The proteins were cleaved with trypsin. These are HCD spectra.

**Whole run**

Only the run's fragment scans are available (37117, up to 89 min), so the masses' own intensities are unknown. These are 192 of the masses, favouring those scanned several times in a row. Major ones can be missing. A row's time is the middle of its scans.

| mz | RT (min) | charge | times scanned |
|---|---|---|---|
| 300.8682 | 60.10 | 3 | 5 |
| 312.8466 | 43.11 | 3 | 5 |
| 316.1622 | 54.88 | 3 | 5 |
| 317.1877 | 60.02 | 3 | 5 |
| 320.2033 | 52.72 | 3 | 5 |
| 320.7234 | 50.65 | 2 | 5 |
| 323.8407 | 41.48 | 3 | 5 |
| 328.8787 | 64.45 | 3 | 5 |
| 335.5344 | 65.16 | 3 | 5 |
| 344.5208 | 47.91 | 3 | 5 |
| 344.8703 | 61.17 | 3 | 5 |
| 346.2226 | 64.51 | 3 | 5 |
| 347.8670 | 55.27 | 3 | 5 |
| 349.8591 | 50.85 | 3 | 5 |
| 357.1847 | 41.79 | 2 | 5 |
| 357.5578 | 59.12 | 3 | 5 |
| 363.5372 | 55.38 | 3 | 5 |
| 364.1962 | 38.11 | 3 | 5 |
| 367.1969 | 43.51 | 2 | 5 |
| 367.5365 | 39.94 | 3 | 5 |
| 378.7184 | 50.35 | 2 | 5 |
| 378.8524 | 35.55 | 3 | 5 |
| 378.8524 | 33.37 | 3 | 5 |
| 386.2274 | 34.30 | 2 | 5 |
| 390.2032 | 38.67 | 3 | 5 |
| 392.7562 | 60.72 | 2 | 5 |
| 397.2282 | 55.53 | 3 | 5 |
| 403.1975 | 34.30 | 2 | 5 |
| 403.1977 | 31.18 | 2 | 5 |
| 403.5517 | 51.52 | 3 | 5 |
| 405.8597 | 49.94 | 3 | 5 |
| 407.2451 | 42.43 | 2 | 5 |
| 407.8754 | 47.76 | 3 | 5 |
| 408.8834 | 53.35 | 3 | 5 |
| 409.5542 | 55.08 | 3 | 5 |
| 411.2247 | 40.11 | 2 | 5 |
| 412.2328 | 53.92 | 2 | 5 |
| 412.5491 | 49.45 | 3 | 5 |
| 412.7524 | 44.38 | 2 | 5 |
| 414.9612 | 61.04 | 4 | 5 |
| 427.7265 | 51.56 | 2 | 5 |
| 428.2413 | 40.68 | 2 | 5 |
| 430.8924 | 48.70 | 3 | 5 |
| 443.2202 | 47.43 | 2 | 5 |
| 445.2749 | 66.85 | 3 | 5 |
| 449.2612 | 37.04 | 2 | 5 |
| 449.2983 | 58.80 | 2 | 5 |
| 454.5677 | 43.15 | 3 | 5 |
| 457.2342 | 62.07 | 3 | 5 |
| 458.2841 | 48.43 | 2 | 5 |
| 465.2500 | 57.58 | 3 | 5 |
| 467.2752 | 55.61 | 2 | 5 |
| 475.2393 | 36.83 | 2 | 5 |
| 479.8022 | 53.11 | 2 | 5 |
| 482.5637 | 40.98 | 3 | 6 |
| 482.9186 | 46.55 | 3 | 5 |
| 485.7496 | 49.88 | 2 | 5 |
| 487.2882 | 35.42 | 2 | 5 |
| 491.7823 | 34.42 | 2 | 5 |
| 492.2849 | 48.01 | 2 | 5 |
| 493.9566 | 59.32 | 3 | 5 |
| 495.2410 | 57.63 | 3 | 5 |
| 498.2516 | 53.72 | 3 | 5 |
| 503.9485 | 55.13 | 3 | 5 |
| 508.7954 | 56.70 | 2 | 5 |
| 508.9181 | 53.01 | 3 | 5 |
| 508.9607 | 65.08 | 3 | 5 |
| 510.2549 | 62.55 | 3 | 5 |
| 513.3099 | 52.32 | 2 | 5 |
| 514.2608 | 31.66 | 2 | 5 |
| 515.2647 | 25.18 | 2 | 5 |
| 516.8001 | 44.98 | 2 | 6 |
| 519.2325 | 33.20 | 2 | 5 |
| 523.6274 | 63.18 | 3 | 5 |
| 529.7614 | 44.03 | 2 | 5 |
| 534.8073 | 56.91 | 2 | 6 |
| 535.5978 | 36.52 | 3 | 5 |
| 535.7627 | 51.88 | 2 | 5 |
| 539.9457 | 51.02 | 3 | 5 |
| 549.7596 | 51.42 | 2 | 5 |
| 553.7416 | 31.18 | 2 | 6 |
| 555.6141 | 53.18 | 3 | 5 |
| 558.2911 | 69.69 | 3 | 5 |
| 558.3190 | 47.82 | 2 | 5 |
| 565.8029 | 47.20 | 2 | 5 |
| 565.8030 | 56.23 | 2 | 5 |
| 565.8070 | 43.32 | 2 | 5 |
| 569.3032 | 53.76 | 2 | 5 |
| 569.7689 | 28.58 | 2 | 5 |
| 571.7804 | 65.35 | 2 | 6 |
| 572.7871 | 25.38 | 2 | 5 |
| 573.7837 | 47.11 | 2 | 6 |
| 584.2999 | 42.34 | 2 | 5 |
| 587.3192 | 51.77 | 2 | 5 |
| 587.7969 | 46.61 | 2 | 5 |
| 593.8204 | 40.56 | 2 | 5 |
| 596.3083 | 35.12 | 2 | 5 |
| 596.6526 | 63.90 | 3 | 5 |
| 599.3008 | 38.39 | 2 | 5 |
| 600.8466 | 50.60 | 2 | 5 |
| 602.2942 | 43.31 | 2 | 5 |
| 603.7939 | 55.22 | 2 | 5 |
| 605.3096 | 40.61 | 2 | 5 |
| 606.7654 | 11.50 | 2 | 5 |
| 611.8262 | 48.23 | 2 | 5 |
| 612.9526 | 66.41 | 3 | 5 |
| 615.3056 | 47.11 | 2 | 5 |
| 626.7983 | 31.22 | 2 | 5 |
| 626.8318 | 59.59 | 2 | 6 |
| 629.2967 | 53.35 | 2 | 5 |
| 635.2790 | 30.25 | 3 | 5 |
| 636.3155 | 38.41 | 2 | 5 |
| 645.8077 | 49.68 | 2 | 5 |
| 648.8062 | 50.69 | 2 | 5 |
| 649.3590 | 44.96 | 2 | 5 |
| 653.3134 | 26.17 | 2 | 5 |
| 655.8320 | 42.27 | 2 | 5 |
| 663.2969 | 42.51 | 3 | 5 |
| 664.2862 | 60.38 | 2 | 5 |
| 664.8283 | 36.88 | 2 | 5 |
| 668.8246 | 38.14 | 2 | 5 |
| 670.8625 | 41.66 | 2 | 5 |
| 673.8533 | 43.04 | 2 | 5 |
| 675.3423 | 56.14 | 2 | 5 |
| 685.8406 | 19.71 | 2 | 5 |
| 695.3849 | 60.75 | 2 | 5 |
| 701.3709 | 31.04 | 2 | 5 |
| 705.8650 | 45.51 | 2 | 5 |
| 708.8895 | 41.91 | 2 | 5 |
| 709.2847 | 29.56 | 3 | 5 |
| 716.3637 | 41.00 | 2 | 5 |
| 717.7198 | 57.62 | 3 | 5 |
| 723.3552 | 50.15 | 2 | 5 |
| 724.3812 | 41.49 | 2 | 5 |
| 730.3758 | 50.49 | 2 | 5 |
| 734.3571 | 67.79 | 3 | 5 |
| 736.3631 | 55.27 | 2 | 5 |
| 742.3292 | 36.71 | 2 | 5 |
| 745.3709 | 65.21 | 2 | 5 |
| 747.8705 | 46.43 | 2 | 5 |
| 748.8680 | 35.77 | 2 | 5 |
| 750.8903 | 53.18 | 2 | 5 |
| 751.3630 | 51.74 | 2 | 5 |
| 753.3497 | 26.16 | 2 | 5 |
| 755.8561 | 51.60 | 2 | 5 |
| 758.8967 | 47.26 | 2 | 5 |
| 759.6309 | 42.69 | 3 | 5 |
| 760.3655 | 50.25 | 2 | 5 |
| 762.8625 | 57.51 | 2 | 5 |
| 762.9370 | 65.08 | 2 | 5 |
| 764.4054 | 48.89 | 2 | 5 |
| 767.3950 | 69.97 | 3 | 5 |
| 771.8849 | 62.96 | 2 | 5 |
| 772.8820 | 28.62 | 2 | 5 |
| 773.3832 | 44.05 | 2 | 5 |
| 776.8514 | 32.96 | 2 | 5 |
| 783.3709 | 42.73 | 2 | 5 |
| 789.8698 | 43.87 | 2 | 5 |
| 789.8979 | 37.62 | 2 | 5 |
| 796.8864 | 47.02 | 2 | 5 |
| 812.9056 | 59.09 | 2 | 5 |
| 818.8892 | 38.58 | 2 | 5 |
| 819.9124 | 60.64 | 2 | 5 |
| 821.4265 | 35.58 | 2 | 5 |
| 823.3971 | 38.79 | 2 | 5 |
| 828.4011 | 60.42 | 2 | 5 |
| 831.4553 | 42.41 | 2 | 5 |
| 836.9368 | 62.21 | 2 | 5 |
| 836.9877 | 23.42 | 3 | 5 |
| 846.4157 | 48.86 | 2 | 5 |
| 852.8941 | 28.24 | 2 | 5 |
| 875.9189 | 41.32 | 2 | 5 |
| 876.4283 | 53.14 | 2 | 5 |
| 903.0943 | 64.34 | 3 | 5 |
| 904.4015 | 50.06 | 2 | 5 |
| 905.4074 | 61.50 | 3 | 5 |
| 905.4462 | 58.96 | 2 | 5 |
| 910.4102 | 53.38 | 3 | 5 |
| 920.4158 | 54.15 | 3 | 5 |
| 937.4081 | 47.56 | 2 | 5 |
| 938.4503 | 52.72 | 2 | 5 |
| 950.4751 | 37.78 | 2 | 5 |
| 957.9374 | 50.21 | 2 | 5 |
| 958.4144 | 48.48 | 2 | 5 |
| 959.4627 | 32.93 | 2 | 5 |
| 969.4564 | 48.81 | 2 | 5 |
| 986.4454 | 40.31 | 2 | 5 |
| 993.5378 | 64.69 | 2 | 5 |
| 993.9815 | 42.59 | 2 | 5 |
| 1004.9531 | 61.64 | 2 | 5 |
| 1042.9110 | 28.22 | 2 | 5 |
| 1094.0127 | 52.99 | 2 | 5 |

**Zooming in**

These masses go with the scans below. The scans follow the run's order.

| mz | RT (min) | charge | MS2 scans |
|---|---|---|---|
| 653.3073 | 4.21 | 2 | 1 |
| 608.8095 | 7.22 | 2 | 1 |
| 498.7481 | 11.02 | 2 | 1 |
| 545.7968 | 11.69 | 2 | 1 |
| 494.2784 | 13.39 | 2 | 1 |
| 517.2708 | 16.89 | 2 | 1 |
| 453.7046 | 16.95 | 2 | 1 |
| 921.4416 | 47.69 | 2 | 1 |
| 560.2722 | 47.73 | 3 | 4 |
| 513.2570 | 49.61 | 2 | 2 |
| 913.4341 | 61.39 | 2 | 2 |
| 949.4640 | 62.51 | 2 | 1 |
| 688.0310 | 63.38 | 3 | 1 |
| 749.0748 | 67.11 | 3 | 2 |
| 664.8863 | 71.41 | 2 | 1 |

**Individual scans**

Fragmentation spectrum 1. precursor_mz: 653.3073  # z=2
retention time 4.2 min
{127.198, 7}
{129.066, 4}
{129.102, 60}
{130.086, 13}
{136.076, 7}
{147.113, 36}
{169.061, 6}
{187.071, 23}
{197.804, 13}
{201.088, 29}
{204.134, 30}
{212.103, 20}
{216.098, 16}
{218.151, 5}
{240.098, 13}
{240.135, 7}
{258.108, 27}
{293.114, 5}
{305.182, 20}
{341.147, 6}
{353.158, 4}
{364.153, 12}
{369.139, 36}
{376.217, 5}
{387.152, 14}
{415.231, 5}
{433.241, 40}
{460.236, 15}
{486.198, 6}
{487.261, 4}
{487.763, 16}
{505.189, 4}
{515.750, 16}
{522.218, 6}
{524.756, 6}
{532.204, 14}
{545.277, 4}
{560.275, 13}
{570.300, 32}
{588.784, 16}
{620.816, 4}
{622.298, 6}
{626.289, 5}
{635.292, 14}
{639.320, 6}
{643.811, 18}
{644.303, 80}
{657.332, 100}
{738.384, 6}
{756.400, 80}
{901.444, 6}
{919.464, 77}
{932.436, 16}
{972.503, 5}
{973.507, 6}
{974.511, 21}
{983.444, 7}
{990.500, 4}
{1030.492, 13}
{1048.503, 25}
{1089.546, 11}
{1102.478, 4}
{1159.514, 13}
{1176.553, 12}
Best match: EGAEYVSHGATGK
Probability: 99%
Peak assignments: 129.066: internal GA, 129.102: y1-H2O, 130.086: y1-NH3, 136.076: imm. Y, 147.113: y1, 169.061: b2-H2O, 187.071: b2, 201.088: internal AE, 204.134: y2, 240.098: b3-H2O, 258.108: b3, 293.114: internal EY, 305.182: y3, 353.158: internal SHGA, 364.153: internal AEY, 369.139: b4-H2O, 376.217: y4, 387.152: b4, 415.231: y5-H2O, 433.241: y5, 460.236: y9^2, 515.750: y10-H2O^2, 524.756: y10^2, 532.204: b5-H2O, 560.275: y11^2, 570.300: y6, 588.784: y12^2, 639.320: y7-H2O, 644.303: precursor-H2O^2, 657.332: y7, 738.384: y8-H2O, 756.400: y8, 901.444: y9-H2O, 919.464: y9, 1030.492: y10-H2O, 1048.503: y10, 1102.478: b11

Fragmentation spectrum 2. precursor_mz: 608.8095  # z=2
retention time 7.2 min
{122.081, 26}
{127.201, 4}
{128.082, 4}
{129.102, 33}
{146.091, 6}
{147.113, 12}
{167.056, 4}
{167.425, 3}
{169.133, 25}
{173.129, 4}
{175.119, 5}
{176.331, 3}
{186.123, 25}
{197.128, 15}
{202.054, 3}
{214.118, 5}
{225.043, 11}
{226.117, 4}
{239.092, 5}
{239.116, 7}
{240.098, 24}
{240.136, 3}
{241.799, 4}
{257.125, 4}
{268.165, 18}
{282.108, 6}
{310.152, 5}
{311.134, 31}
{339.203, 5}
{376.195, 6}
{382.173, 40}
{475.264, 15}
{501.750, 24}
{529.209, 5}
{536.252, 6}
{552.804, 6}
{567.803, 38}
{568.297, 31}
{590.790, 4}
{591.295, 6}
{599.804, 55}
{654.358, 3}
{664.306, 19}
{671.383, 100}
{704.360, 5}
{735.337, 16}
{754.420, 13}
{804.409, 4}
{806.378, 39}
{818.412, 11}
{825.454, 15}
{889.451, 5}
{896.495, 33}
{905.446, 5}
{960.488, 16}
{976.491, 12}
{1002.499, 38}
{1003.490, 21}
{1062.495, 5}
Best match: QQAAM[+15.9949]PVVSNR
Probability: 99%
Peak assignments: 175.119: y1, 239.116: b2-H2O, 240.098: b2-NH3, 257.125: b2, 310.152: b3-H2O, 311.134: b3-NH3, 376.195: y3, 382.173: b4-NH3, 475.264: y4, 529.209: b5-NH3, 599.804: precursor-H2O^2, 654.358: y6-NH3, 671.383: y6, 754.420: y7-CH4SO, 818.412: y7, 825.454: y8-CH4SO, 889.451: y8, 896.495: y9-CH4SO, 960.488: y9

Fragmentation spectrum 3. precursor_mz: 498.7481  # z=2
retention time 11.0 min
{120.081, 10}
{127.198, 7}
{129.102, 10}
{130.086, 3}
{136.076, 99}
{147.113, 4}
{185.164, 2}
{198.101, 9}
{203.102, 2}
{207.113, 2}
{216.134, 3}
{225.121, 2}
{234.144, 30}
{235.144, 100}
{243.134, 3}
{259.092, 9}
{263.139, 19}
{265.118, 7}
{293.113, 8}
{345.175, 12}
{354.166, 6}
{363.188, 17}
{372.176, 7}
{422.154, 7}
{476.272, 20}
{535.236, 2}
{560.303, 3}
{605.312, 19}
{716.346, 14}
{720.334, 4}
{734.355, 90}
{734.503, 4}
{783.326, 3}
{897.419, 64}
Best match: VYEEIESK
Probability: 99%
Peak assignments: 129.102: y1-H2O, 130.086: y1-NH3, 136.076: imm. Y, 147.113: y1, 216.134: y2-H2O, 225.121: internal EI-H2O, 234.144: y2, 235.144: a2, 243.134: internal EI, 259.092: internal EE, 263.139: b2, 265.118: internal YE-CO, 293.113: internal YE, 345.175: y3-H2O, 354.166: internal EEI-H2O, 363.188: y3, 372.176: internal EEI, 422.154: internal YEE, 476.272: y4, 605.312: y5, 716.346: y6-H2O, 734.355: y6, 897.419: y7

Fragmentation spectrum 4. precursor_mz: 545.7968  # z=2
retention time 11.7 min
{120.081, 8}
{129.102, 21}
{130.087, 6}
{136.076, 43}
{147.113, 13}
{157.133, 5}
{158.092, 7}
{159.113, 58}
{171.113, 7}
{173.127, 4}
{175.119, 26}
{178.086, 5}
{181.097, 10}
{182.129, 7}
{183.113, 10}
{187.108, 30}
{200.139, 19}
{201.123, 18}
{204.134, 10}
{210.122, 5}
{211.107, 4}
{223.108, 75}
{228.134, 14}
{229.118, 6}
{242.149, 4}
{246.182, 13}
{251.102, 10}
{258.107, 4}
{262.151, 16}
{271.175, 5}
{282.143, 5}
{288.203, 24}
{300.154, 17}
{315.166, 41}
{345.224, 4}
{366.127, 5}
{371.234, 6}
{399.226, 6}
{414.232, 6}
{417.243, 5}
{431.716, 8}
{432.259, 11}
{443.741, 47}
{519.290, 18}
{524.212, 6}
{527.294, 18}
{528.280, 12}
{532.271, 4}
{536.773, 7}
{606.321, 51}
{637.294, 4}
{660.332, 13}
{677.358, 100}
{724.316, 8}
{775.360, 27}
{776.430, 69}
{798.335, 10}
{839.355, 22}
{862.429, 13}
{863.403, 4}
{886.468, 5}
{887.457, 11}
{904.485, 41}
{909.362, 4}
Best match: SVQVASSSGIR
Probability: 99%
Peak assignments: 158.092: y1-NH3, 159.113: a2, 171.113: internal VA, 175.119: y1, 187.108: b2, 200.139: internal VQ-CO, 228.134: internal VQ, 271.175: y2-NH3, 288.203: y2, 315.166: b3, 345.224: y3, 414.232: b4, 432.259: y4, 443.741: y9-H2O^2, 519.290: y5, 606.321: y6, 660.332: y7-NH3, 677.358: y7, 776.430: y8, 886.468: y9-H2O, 887.457: y9-NH3, 904.485: y9

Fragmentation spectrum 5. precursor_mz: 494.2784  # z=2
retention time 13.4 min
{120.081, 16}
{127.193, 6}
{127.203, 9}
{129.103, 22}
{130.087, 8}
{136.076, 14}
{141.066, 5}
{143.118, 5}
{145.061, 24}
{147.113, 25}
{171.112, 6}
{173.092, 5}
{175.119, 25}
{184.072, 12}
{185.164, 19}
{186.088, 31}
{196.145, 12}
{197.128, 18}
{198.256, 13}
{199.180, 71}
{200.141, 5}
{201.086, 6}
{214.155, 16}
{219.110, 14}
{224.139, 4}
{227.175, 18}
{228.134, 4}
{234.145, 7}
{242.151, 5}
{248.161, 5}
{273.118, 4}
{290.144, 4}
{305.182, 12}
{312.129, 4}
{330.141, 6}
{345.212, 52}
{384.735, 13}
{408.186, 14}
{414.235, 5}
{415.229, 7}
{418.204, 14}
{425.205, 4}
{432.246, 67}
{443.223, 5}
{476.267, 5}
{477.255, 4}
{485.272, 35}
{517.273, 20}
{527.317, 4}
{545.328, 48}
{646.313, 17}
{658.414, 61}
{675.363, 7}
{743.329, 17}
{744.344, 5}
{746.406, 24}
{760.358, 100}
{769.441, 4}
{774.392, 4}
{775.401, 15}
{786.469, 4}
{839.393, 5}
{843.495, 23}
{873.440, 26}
Best match: GSGQLLSPTK
Probability: 99%
Peak assignments: 129.103: y1-H2O, 130.087: y1-NH3, 145.061: b2, 147.113: y1, 184.072: b3-H2O, 248.161: y2, 273.118: internal SGQ, 312.129: b4-H2O, 330.141: b4, 345.212: y3, 384.735: y7-H2O^2, 414.235: y4-H2O, 415.229: a5, 432.246: y4, 443.223: b5, 485.272: precursor-H2O^2, 527.317: y5-H2O, 545.328: y5, 658.414: y6, 769.441: y7-NH3, 786.469: y7, 843.495: y8
Likely also present: ILNEVQDR (2+, m/z 493.77): 175.119: y1, 227.175: b2, 290.144: y2, 418.204: y3, 517.273: y4, 646.313: y5, 760.358: y6, 873.440: y7

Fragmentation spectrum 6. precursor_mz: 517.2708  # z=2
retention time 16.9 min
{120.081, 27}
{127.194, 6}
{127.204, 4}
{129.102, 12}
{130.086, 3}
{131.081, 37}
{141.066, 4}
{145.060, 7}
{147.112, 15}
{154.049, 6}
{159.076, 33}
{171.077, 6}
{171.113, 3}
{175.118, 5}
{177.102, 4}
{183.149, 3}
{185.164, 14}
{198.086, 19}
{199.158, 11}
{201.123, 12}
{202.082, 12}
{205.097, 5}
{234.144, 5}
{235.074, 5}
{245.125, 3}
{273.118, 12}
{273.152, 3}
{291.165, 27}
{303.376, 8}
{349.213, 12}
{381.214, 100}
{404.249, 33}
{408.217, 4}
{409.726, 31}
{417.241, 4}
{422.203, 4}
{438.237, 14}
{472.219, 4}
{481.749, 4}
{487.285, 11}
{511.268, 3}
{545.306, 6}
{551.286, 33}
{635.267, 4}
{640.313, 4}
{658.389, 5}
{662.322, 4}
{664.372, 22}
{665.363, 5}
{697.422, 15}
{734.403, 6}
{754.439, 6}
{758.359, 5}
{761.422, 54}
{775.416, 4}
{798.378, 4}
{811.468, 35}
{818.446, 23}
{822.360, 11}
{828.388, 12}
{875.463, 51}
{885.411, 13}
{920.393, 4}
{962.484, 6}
Best match: ASGGPLM[+15.9949]IGSK
Probability: 99%
Peak assignments: 129.102: y1-H2O, 130.086: y1-NH3, 131.081: a2, 141.066: b2-H2O, 145.060: internal SG, 147.112: y1, 159.076: b2, 171.113: internal IG, 198.086: b3-H2O, 202.082: internal SGG, 234.144: y2, 245.125: a4, 273.118: b4, 273.152: y3-H2O, 291.165: y3, 349.213: y7-CH4SO^2, 381.214: y7^2, 404.249: y4, 409.726: y8^2, 438.237: y9^2, 481.749: y10^2, 487.285: y5-CH4SO, 551.286: y5, 664.372: y6, 697.422: y7-CH4SO, 754.439: y8-CH4SO, 761.422: y7, 811.468: y9-CH4SO, 818.446: y8, 875.463: y9, 962.484: y10

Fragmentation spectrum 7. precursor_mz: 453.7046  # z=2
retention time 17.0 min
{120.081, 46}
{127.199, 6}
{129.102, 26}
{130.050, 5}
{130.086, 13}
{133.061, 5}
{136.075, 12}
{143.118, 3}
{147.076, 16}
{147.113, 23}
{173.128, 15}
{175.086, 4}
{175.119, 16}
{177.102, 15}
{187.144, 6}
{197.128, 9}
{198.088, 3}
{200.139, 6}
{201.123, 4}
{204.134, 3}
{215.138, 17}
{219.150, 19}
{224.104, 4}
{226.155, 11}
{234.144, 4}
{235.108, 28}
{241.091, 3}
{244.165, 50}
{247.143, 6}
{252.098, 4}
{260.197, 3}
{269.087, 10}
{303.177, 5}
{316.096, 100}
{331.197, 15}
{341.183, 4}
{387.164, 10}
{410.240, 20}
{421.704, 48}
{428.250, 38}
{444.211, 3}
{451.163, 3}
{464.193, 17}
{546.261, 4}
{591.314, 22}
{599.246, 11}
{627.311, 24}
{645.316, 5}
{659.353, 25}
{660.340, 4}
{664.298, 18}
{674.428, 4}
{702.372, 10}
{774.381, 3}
Best match: [-17.0265]-QGM[+15.9949]YPSPK
Probability: 99%
Peak assignments: 129.102: y1-H2O, 130.086: y1-NH3, 136.075: imm. Y, 147.113: y1, 226.155: y2-H2O, 244.165: y2, 252.098: b3-CH4SO, 316.096: b3, 331.197: y3, 410.240: y4-H2O, 421.704: precursor-CH4SO^2, 428.250: y4, 591.314: y5, 599.246: b6-CH4SO

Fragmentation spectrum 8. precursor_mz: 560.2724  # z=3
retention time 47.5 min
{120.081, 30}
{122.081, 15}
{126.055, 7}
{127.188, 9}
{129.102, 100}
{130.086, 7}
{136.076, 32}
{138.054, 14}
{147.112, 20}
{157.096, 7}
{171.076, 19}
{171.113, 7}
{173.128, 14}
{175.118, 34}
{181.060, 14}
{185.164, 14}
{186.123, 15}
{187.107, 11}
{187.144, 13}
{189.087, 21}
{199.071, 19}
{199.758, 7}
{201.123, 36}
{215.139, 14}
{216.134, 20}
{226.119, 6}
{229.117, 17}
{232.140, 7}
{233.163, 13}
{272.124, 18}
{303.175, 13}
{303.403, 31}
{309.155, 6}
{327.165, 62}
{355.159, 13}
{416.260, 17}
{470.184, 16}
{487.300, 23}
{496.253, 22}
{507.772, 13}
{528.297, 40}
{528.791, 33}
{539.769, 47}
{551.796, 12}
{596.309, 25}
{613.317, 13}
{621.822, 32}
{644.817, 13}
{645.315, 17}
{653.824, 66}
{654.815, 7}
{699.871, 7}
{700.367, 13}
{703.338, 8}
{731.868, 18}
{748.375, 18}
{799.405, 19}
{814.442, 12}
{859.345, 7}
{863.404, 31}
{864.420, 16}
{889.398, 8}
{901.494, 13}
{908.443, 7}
Best match: ESGVDLSKDNM[+15.9949]ALQR
Probability: 99%
Peak assignments: 175.118: y1, 189.087: a2, 199.071: b2-H2O, 272.124: internal GVD, 303.175: y2, 309.155: y5-NH3^2, 355.159: b4-H2O, 416.260: y3, 470.184: b5-H2O, 487.300: y4, 496.253: y8^2, 507.772: y9-CH4SO^2, 539.769: y9^2, 596.309: y10^2, 621.822: y11-CH4SO^2, 644.817: y11-H2O^2, 645.315: y11-NH3^2, 653.824: y11^2, 699.871: y13-CH4SO^2, 731.868: y13^2, 748.375: y6, 799.405: y7-CH4SO, 863.404: y7

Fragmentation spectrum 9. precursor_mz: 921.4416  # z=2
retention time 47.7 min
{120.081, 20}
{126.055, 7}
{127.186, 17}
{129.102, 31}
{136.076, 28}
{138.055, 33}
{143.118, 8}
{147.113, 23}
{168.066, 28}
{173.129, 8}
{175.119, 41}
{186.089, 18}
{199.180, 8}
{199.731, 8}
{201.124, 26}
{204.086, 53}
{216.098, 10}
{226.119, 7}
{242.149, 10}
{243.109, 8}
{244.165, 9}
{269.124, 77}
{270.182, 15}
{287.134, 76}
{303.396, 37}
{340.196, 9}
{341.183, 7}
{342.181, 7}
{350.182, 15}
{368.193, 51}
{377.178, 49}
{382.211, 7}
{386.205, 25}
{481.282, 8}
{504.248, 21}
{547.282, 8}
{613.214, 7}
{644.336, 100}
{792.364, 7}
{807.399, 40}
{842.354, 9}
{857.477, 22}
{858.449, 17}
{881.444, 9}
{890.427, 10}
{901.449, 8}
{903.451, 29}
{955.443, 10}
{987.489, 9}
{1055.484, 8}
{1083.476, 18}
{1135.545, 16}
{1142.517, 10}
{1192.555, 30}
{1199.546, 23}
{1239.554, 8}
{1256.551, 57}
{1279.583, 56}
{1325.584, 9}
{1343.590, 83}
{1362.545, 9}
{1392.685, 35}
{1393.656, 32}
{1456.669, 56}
Best match: ANTVLSGGSTM[+15.9949]YPGISDR
Probability: 99%
Peak assignments: 136.076: imm. Y, 173.129: internal TV-CO, 175.119: y1, 186.089: b2, 201.124: internal TV, 216.098: internal NT, 269.124: b3-H2O, 287.134: b3, 368.193: b4-H2O, 377.178: y3, 386.205: b4, 481.282: b5-H2O, 547.282: y5, 644.336: y6, 807.399: y7, 1055.484: y9, 1135.545: y11-CH4SO, 1142.517: y10, 1192.555: y12-CH4SO, 1199.546: y11, 1256.551: y12, 1279.583: y13-CH4SO, 1325.584: y13-H2O, 1343.590: y13, 1456.669: y14

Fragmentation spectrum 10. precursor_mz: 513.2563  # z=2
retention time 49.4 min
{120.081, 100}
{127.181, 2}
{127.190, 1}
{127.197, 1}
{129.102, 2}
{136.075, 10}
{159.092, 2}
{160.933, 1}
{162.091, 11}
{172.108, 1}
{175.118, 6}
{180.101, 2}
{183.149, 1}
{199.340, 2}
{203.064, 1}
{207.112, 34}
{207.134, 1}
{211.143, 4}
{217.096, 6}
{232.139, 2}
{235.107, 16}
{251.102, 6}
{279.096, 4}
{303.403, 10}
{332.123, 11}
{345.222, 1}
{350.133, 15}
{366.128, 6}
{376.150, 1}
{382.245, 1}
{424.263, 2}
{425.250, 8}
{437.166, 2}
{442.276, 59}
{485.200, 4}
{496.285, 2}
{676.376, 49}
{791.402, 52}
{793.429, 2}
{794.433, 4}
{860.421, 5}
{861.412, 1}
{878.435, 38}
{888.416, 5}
Best match: FSDYAPLGR
Probability: 99%
Peak assignments: 120.081: imm. F, 136.075: imm. Y, 175.118: y1, 183.149: internal PL-CO, 203.064: internal SD, 207.112: a2, 211.143: internal PL, 217.096: b2-H2O, 232.139: y2, 235.107: b2, 251.102: internal DY-CO, 279.096: internal DY, 332.123: b3-H2O, 345.222: y3, 350.133: b3, 366.128: internal SDY, 424.263: y4-H2O, 425.250: y4-NH3, 437.166: internal SDYA, 442.276: y4, 496.285: y5-NH3, 676.376: y6, 791.402: y7, 860.421: y8-H2O, 861.412: y8-NH3, 878.435: y8

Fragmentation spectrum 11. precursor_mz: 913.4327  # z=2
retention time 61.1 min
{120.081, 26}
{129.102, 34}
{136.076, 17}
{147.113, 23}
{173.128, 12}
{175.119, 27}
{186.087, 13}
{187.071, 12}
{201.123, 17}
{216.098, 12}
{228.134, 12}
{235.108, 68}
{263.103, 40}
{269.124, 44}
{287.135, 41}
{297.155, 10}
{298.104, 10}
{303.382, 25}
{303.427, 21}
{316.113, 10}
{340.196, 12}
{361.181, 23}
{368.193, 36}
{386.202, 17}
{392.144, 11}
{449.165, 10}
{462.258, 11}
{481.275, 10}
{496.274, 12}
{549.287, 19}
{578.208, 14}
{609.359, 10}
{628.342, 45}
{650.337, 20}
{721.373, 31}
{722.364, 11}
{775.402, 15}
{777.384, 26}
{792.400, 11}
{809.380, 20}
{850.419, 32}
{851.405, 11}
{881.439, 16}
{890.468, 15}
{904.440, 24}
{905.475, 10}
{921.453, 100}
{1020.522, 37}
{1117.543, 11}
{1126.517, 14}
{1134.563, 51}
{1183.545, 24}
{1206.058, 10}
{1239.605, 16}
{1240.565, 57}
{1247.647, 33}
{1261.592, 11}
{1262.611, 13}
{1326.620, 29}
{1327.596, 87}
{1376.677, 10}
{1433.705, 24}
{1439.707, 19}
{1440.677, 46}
Compared with scan 9, the neutral mass is about 16.02 Da lighter. Recurring here: scan 9's b2, b3, b4 and y1. Moved by the same mass: scan 9's y10 to 1126.517, y11 to 1183.545, y13 to 1327.596, y14 to 1440.677.
Best match: ANTVLSGGSTMYPGISDR
Probability: 90%
Peak assignments: 136.076: imm. Y, 175.119: y1, 186.087: b2, 269.124: b3-H2O, 287.135: b3, 368.193: b4-H2O, 386.202: b4, 481.275: b5-H2O, 904.440: precursor-H2O^2, 1126.517: y10, 1183.545: y11, 1240.565: y12, 1261.592: b13-H2O, 1327.596: y13, 1440.677: y14

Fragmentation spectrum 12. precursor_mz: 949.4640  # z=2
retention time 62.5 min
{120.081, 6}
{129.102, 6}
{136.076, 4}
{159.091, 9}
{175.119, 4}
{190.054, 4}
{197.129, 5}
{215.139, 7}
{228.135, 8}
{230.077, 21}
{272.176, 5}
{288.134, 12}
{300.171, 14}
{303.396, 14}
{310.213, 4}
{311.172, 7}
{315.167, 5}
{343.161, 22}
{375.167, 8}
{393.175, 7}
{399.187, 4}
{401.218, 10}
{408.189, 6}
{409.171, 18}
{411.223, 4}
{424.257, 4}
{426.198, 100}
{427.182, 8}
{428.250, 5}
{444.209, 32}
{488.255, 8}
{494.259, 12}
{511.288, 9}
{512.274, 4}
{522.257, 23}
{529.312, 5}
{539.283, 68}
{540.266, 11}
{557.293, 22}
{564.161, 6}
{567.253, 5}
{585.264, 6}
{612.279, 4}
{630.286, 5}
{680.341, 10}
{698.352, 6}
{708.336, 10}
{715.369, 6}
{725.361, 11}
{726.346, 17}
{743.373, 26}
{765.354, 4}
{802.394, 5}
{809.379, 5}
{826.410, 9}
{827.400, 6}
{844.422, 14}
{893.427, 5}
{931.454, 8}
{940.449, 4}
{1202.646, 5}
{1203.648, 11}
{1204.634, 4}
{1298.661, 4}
Best match: not identified

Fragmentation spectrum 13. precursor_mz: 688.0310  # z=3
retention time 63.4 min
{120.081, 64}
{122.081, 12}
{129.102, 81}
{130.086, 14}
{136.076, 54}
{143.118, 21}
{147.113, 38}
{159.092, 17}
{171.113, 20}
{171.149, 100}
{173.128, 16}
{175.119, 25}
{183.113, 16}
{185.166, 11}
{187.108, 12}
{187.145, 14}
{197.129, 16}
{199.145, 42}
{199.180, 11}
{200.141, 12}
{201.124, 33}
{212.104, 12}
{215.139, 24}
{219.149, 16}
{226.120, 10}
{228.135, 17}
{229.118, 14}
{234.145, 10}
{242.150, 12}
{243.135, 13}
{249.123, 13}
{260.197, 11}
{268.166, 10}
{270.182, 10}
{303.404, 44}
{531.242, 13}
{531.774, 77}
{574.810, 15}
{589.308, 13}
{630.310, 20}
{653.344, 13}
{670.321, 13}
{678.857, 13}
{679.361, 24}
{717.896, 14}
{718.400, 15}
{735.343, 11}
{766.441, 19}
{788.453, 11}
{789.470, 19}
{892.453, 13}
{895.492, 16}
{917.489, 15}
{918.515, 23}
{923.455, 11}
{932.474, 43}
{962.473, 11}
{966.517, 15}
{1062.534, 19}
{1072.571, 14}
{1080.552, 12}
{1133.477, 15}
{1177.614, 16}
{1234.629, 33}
Best match: VVATDKDVGPNAELEYTIK
Probability: 99%
Peak assignments: 129.102: y1-H2O, 130.086: y1-NH3, 136.076: imm. Y, 143.118: internal VA-CO, 147.113: y1, 171.113: internal VA, 171.149: a2, 187.145: internal TI-CO, 197.129: internal TI-H2O, 199.145: b2, 212.104: internal PN, 215.139: internal TI, 243.135: internal EL, 260.197: y2, 270.182: b3, 531.774: y9-H2O^2, 589.308: y10^2, 766.441: y6, 932.474: y17^2, 966.517: y8, 1080.552: y9, 1177.614: y10, 1234.629: y11

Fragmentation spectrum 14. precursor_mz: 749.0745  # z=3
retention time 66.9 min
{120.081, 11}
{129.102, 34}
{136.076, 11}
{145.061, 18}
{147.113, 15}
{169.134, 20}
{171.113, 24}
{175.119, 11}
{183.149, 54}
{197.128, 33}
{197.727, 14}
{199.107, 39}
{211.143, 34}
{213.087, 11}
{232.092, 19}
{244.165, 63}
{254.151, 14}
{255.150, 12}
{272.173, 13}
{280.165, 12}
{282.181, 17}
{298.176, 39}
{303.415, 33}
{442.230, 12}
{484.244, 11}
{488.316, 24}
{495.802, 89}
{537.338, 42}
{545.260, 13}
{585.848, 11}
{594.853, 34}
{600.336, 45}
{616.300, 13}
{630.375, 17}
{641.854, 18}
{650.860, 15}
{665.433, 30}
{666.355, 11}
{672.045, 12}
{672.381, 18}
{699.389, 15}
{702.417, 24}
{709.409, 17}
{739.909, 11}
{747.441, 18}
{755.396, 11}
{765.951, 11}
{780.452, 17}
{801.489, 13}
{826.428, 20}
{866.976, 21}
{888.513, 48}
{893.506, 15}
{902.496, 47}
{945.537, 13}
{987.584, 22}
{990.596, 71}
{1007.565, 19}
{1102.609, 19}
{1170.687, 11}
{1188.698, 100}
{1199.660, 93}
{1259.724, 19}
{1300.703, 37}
Best match: SGSPIASDLSAAPTPLDKPPVPK
Probability: 99%
Peak assignments: 129.102: y1-H2O, 145.061: b2, 147.113: y1, 169.134: internal PV-CO, 171.113: internal PT-CO, 183.149: internal PI-CO, 197.128: internal PV, 199.107: internal PT, 211.143: internal PI, 232.092: b3, 244.165: y2, 280.165: internal SPI-H2O, 282.181: internal PIA, 298.176: internal SPI, 442.230: b5, 495.802: y9^2, 537.338: y5, 585.848: y11-H2O^2, 594.853: y11^2, 630.375: y12^2, 665.433: y6, 672.045: y20^3, 672.381: y20^3 iso1, 709.409: y14^2, 765.951: y15^2, 866.976: y17^2, 902.496: y18^2, 990.596: y9, 1007.565: y20^2, 1170.687: y11-H2O, 1188.698: y11, 1259.724: y12

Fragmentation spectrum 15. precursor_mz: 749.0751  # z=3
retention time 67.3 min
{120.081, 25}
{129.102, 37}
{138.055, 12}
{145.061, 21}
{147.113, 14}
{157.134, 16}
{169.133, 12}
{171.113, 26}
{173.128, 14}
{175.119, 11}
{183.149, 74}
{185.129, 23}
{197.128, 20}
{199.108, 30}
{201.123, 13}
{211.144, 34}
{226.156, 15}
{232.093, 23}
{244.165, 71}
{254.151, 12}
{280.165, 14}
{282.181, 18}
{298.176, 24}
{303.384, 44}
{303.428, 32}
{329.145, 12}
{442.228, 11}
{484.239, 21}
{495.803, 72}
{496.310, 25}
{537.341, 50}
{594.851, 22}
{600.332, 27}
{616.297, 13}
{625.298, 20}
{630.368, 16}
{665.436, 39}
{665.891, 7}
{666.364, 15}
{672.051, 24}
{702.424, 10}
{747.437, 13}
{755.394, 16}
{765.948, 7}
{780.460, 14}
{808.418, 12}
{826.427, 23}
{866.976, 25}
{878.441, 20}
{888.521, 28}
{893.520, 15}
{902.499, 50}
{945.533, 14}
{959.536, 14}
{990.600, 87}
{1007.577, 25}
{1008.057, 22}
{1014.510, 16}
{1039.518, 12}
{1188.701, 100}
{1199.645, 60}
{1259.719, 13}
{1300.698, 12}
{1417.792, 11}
Same precursor as scan 14 and at about the same time. Shared peaks include scan 14's y11^2, y12, y12^2, y15^2, y17^2, y18^2, y20^2 and y20^3.
Best match: SGSPIASDLSAAPTPLDKPPVPK
Probability: 99%
Peak assignments: 129.102: y1-H2O, 145.061: b2, 147.113: y1, 157.134: internal IA-CO, 169.133: internal PV-CO, 171.113: internal PT-CO, 173.128: internal LS-CO, 183.149: internal PI-CO, 185.129: internal IA, 197.128: internal PV, 199.108: internal PT, 201.123: internal LS, 211.144: internal PI, 226.156: y2-H2O, 232.093: b3, 244.165: y2, 280.165: internal SPI-H2O, 282.181: internal PIA, 298.176: internal SPI, 329.145: b4, 442.228: b5, 484.239: internal PIASD, 495.803: y9^2, 537.341: y5, 594.851: y11^2, 630.368: y12^2, 665.436: y6, 665.891: y13^2, 672.051: y20^3, 765.948: y15^2, 780.460: y7, 866.976: y17^2, 902.499: y18^2, 990.600: y9, 1007.577: y20^2, 1039.518: b12-H2O, 1188.701: y11, 1259.719: y12, 1417.792: y14

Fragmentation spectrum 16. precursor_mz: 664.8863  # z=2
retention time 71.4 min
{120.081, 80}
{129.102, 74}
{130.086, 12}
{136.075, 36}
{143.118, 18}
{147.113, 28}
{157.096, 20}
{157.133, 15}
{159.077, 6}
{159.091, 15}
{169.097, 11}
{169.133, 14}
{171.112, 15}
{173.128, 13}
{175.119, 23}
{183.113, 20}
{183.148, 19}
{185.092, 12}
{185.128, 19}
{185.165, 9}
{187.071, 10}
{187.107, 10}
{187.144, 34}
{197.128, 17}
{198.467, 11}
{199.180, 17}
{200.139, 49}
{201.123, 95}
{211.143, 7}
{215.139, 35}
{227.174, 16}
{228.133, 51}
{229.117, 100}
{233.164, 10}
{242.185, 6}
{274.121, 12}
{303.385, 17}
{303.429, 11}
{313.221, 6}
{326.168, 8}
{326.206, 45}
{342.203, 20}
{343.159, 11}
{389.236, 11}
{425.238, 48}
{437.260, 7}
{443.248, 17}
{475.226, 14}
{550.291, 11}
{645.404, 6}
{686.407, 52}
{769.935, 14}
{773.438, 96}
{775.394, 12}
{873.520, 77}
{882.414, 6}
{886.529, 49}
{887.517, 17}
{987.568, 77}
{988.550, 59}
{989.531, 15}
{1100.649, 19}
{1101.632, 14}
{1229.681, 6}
Best match: DLLTISPSLLEK
Probability: 99%
Peak assignments: 129.102: y1-H2O, 130.086: y1-NH3, 147.113: y1, 201.123: a2, 229.117: b2, 342.203: b3, 389.236: y3, 425.238: b4-H2O, 443.248: b4, 686.407: y6, 773.438: y7, 886.529: y8, 987.568: y9, 1100.649: y10

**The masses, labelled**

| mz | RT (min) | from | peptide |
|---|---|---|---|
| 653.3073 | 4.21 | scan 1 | EGAEYVSHGATGK |
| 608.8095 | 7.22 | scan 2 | QQAAM[+15.9949]PVVSNR |
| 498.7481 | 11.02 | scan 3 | VYEEIESK |
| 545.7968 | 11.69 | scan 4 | SVQVASSSGIR |
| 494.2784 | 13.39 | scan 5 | GSGQLLSPTK |
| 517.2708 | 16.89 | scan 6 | ASGGPLM[+15.9949]IGSK |
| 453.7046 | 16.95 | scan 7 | [-17.0265]-QGM[+15.9949]YPSPK |
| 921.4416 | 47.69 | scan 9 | ANTVLSGGSTM[+15.9949]YPGISDR |
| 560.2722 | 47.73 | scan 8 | ESGVDLSKDNM[+15.9949]ALQR |
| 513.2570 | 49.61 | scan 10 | FSDYAPLGR |
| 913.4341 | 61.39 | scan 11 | ANTVLSGGSTMYPGISDR |
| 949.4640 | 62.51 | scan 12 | unknown |
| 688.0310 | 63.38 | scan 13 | VVATDKDVGPNAELEYTIK |
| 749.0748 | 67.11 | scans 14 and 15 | SGSPIASDLSAAPTPLDKPPVPK |
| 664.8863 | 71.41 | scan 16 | DLLTISPSLLEK |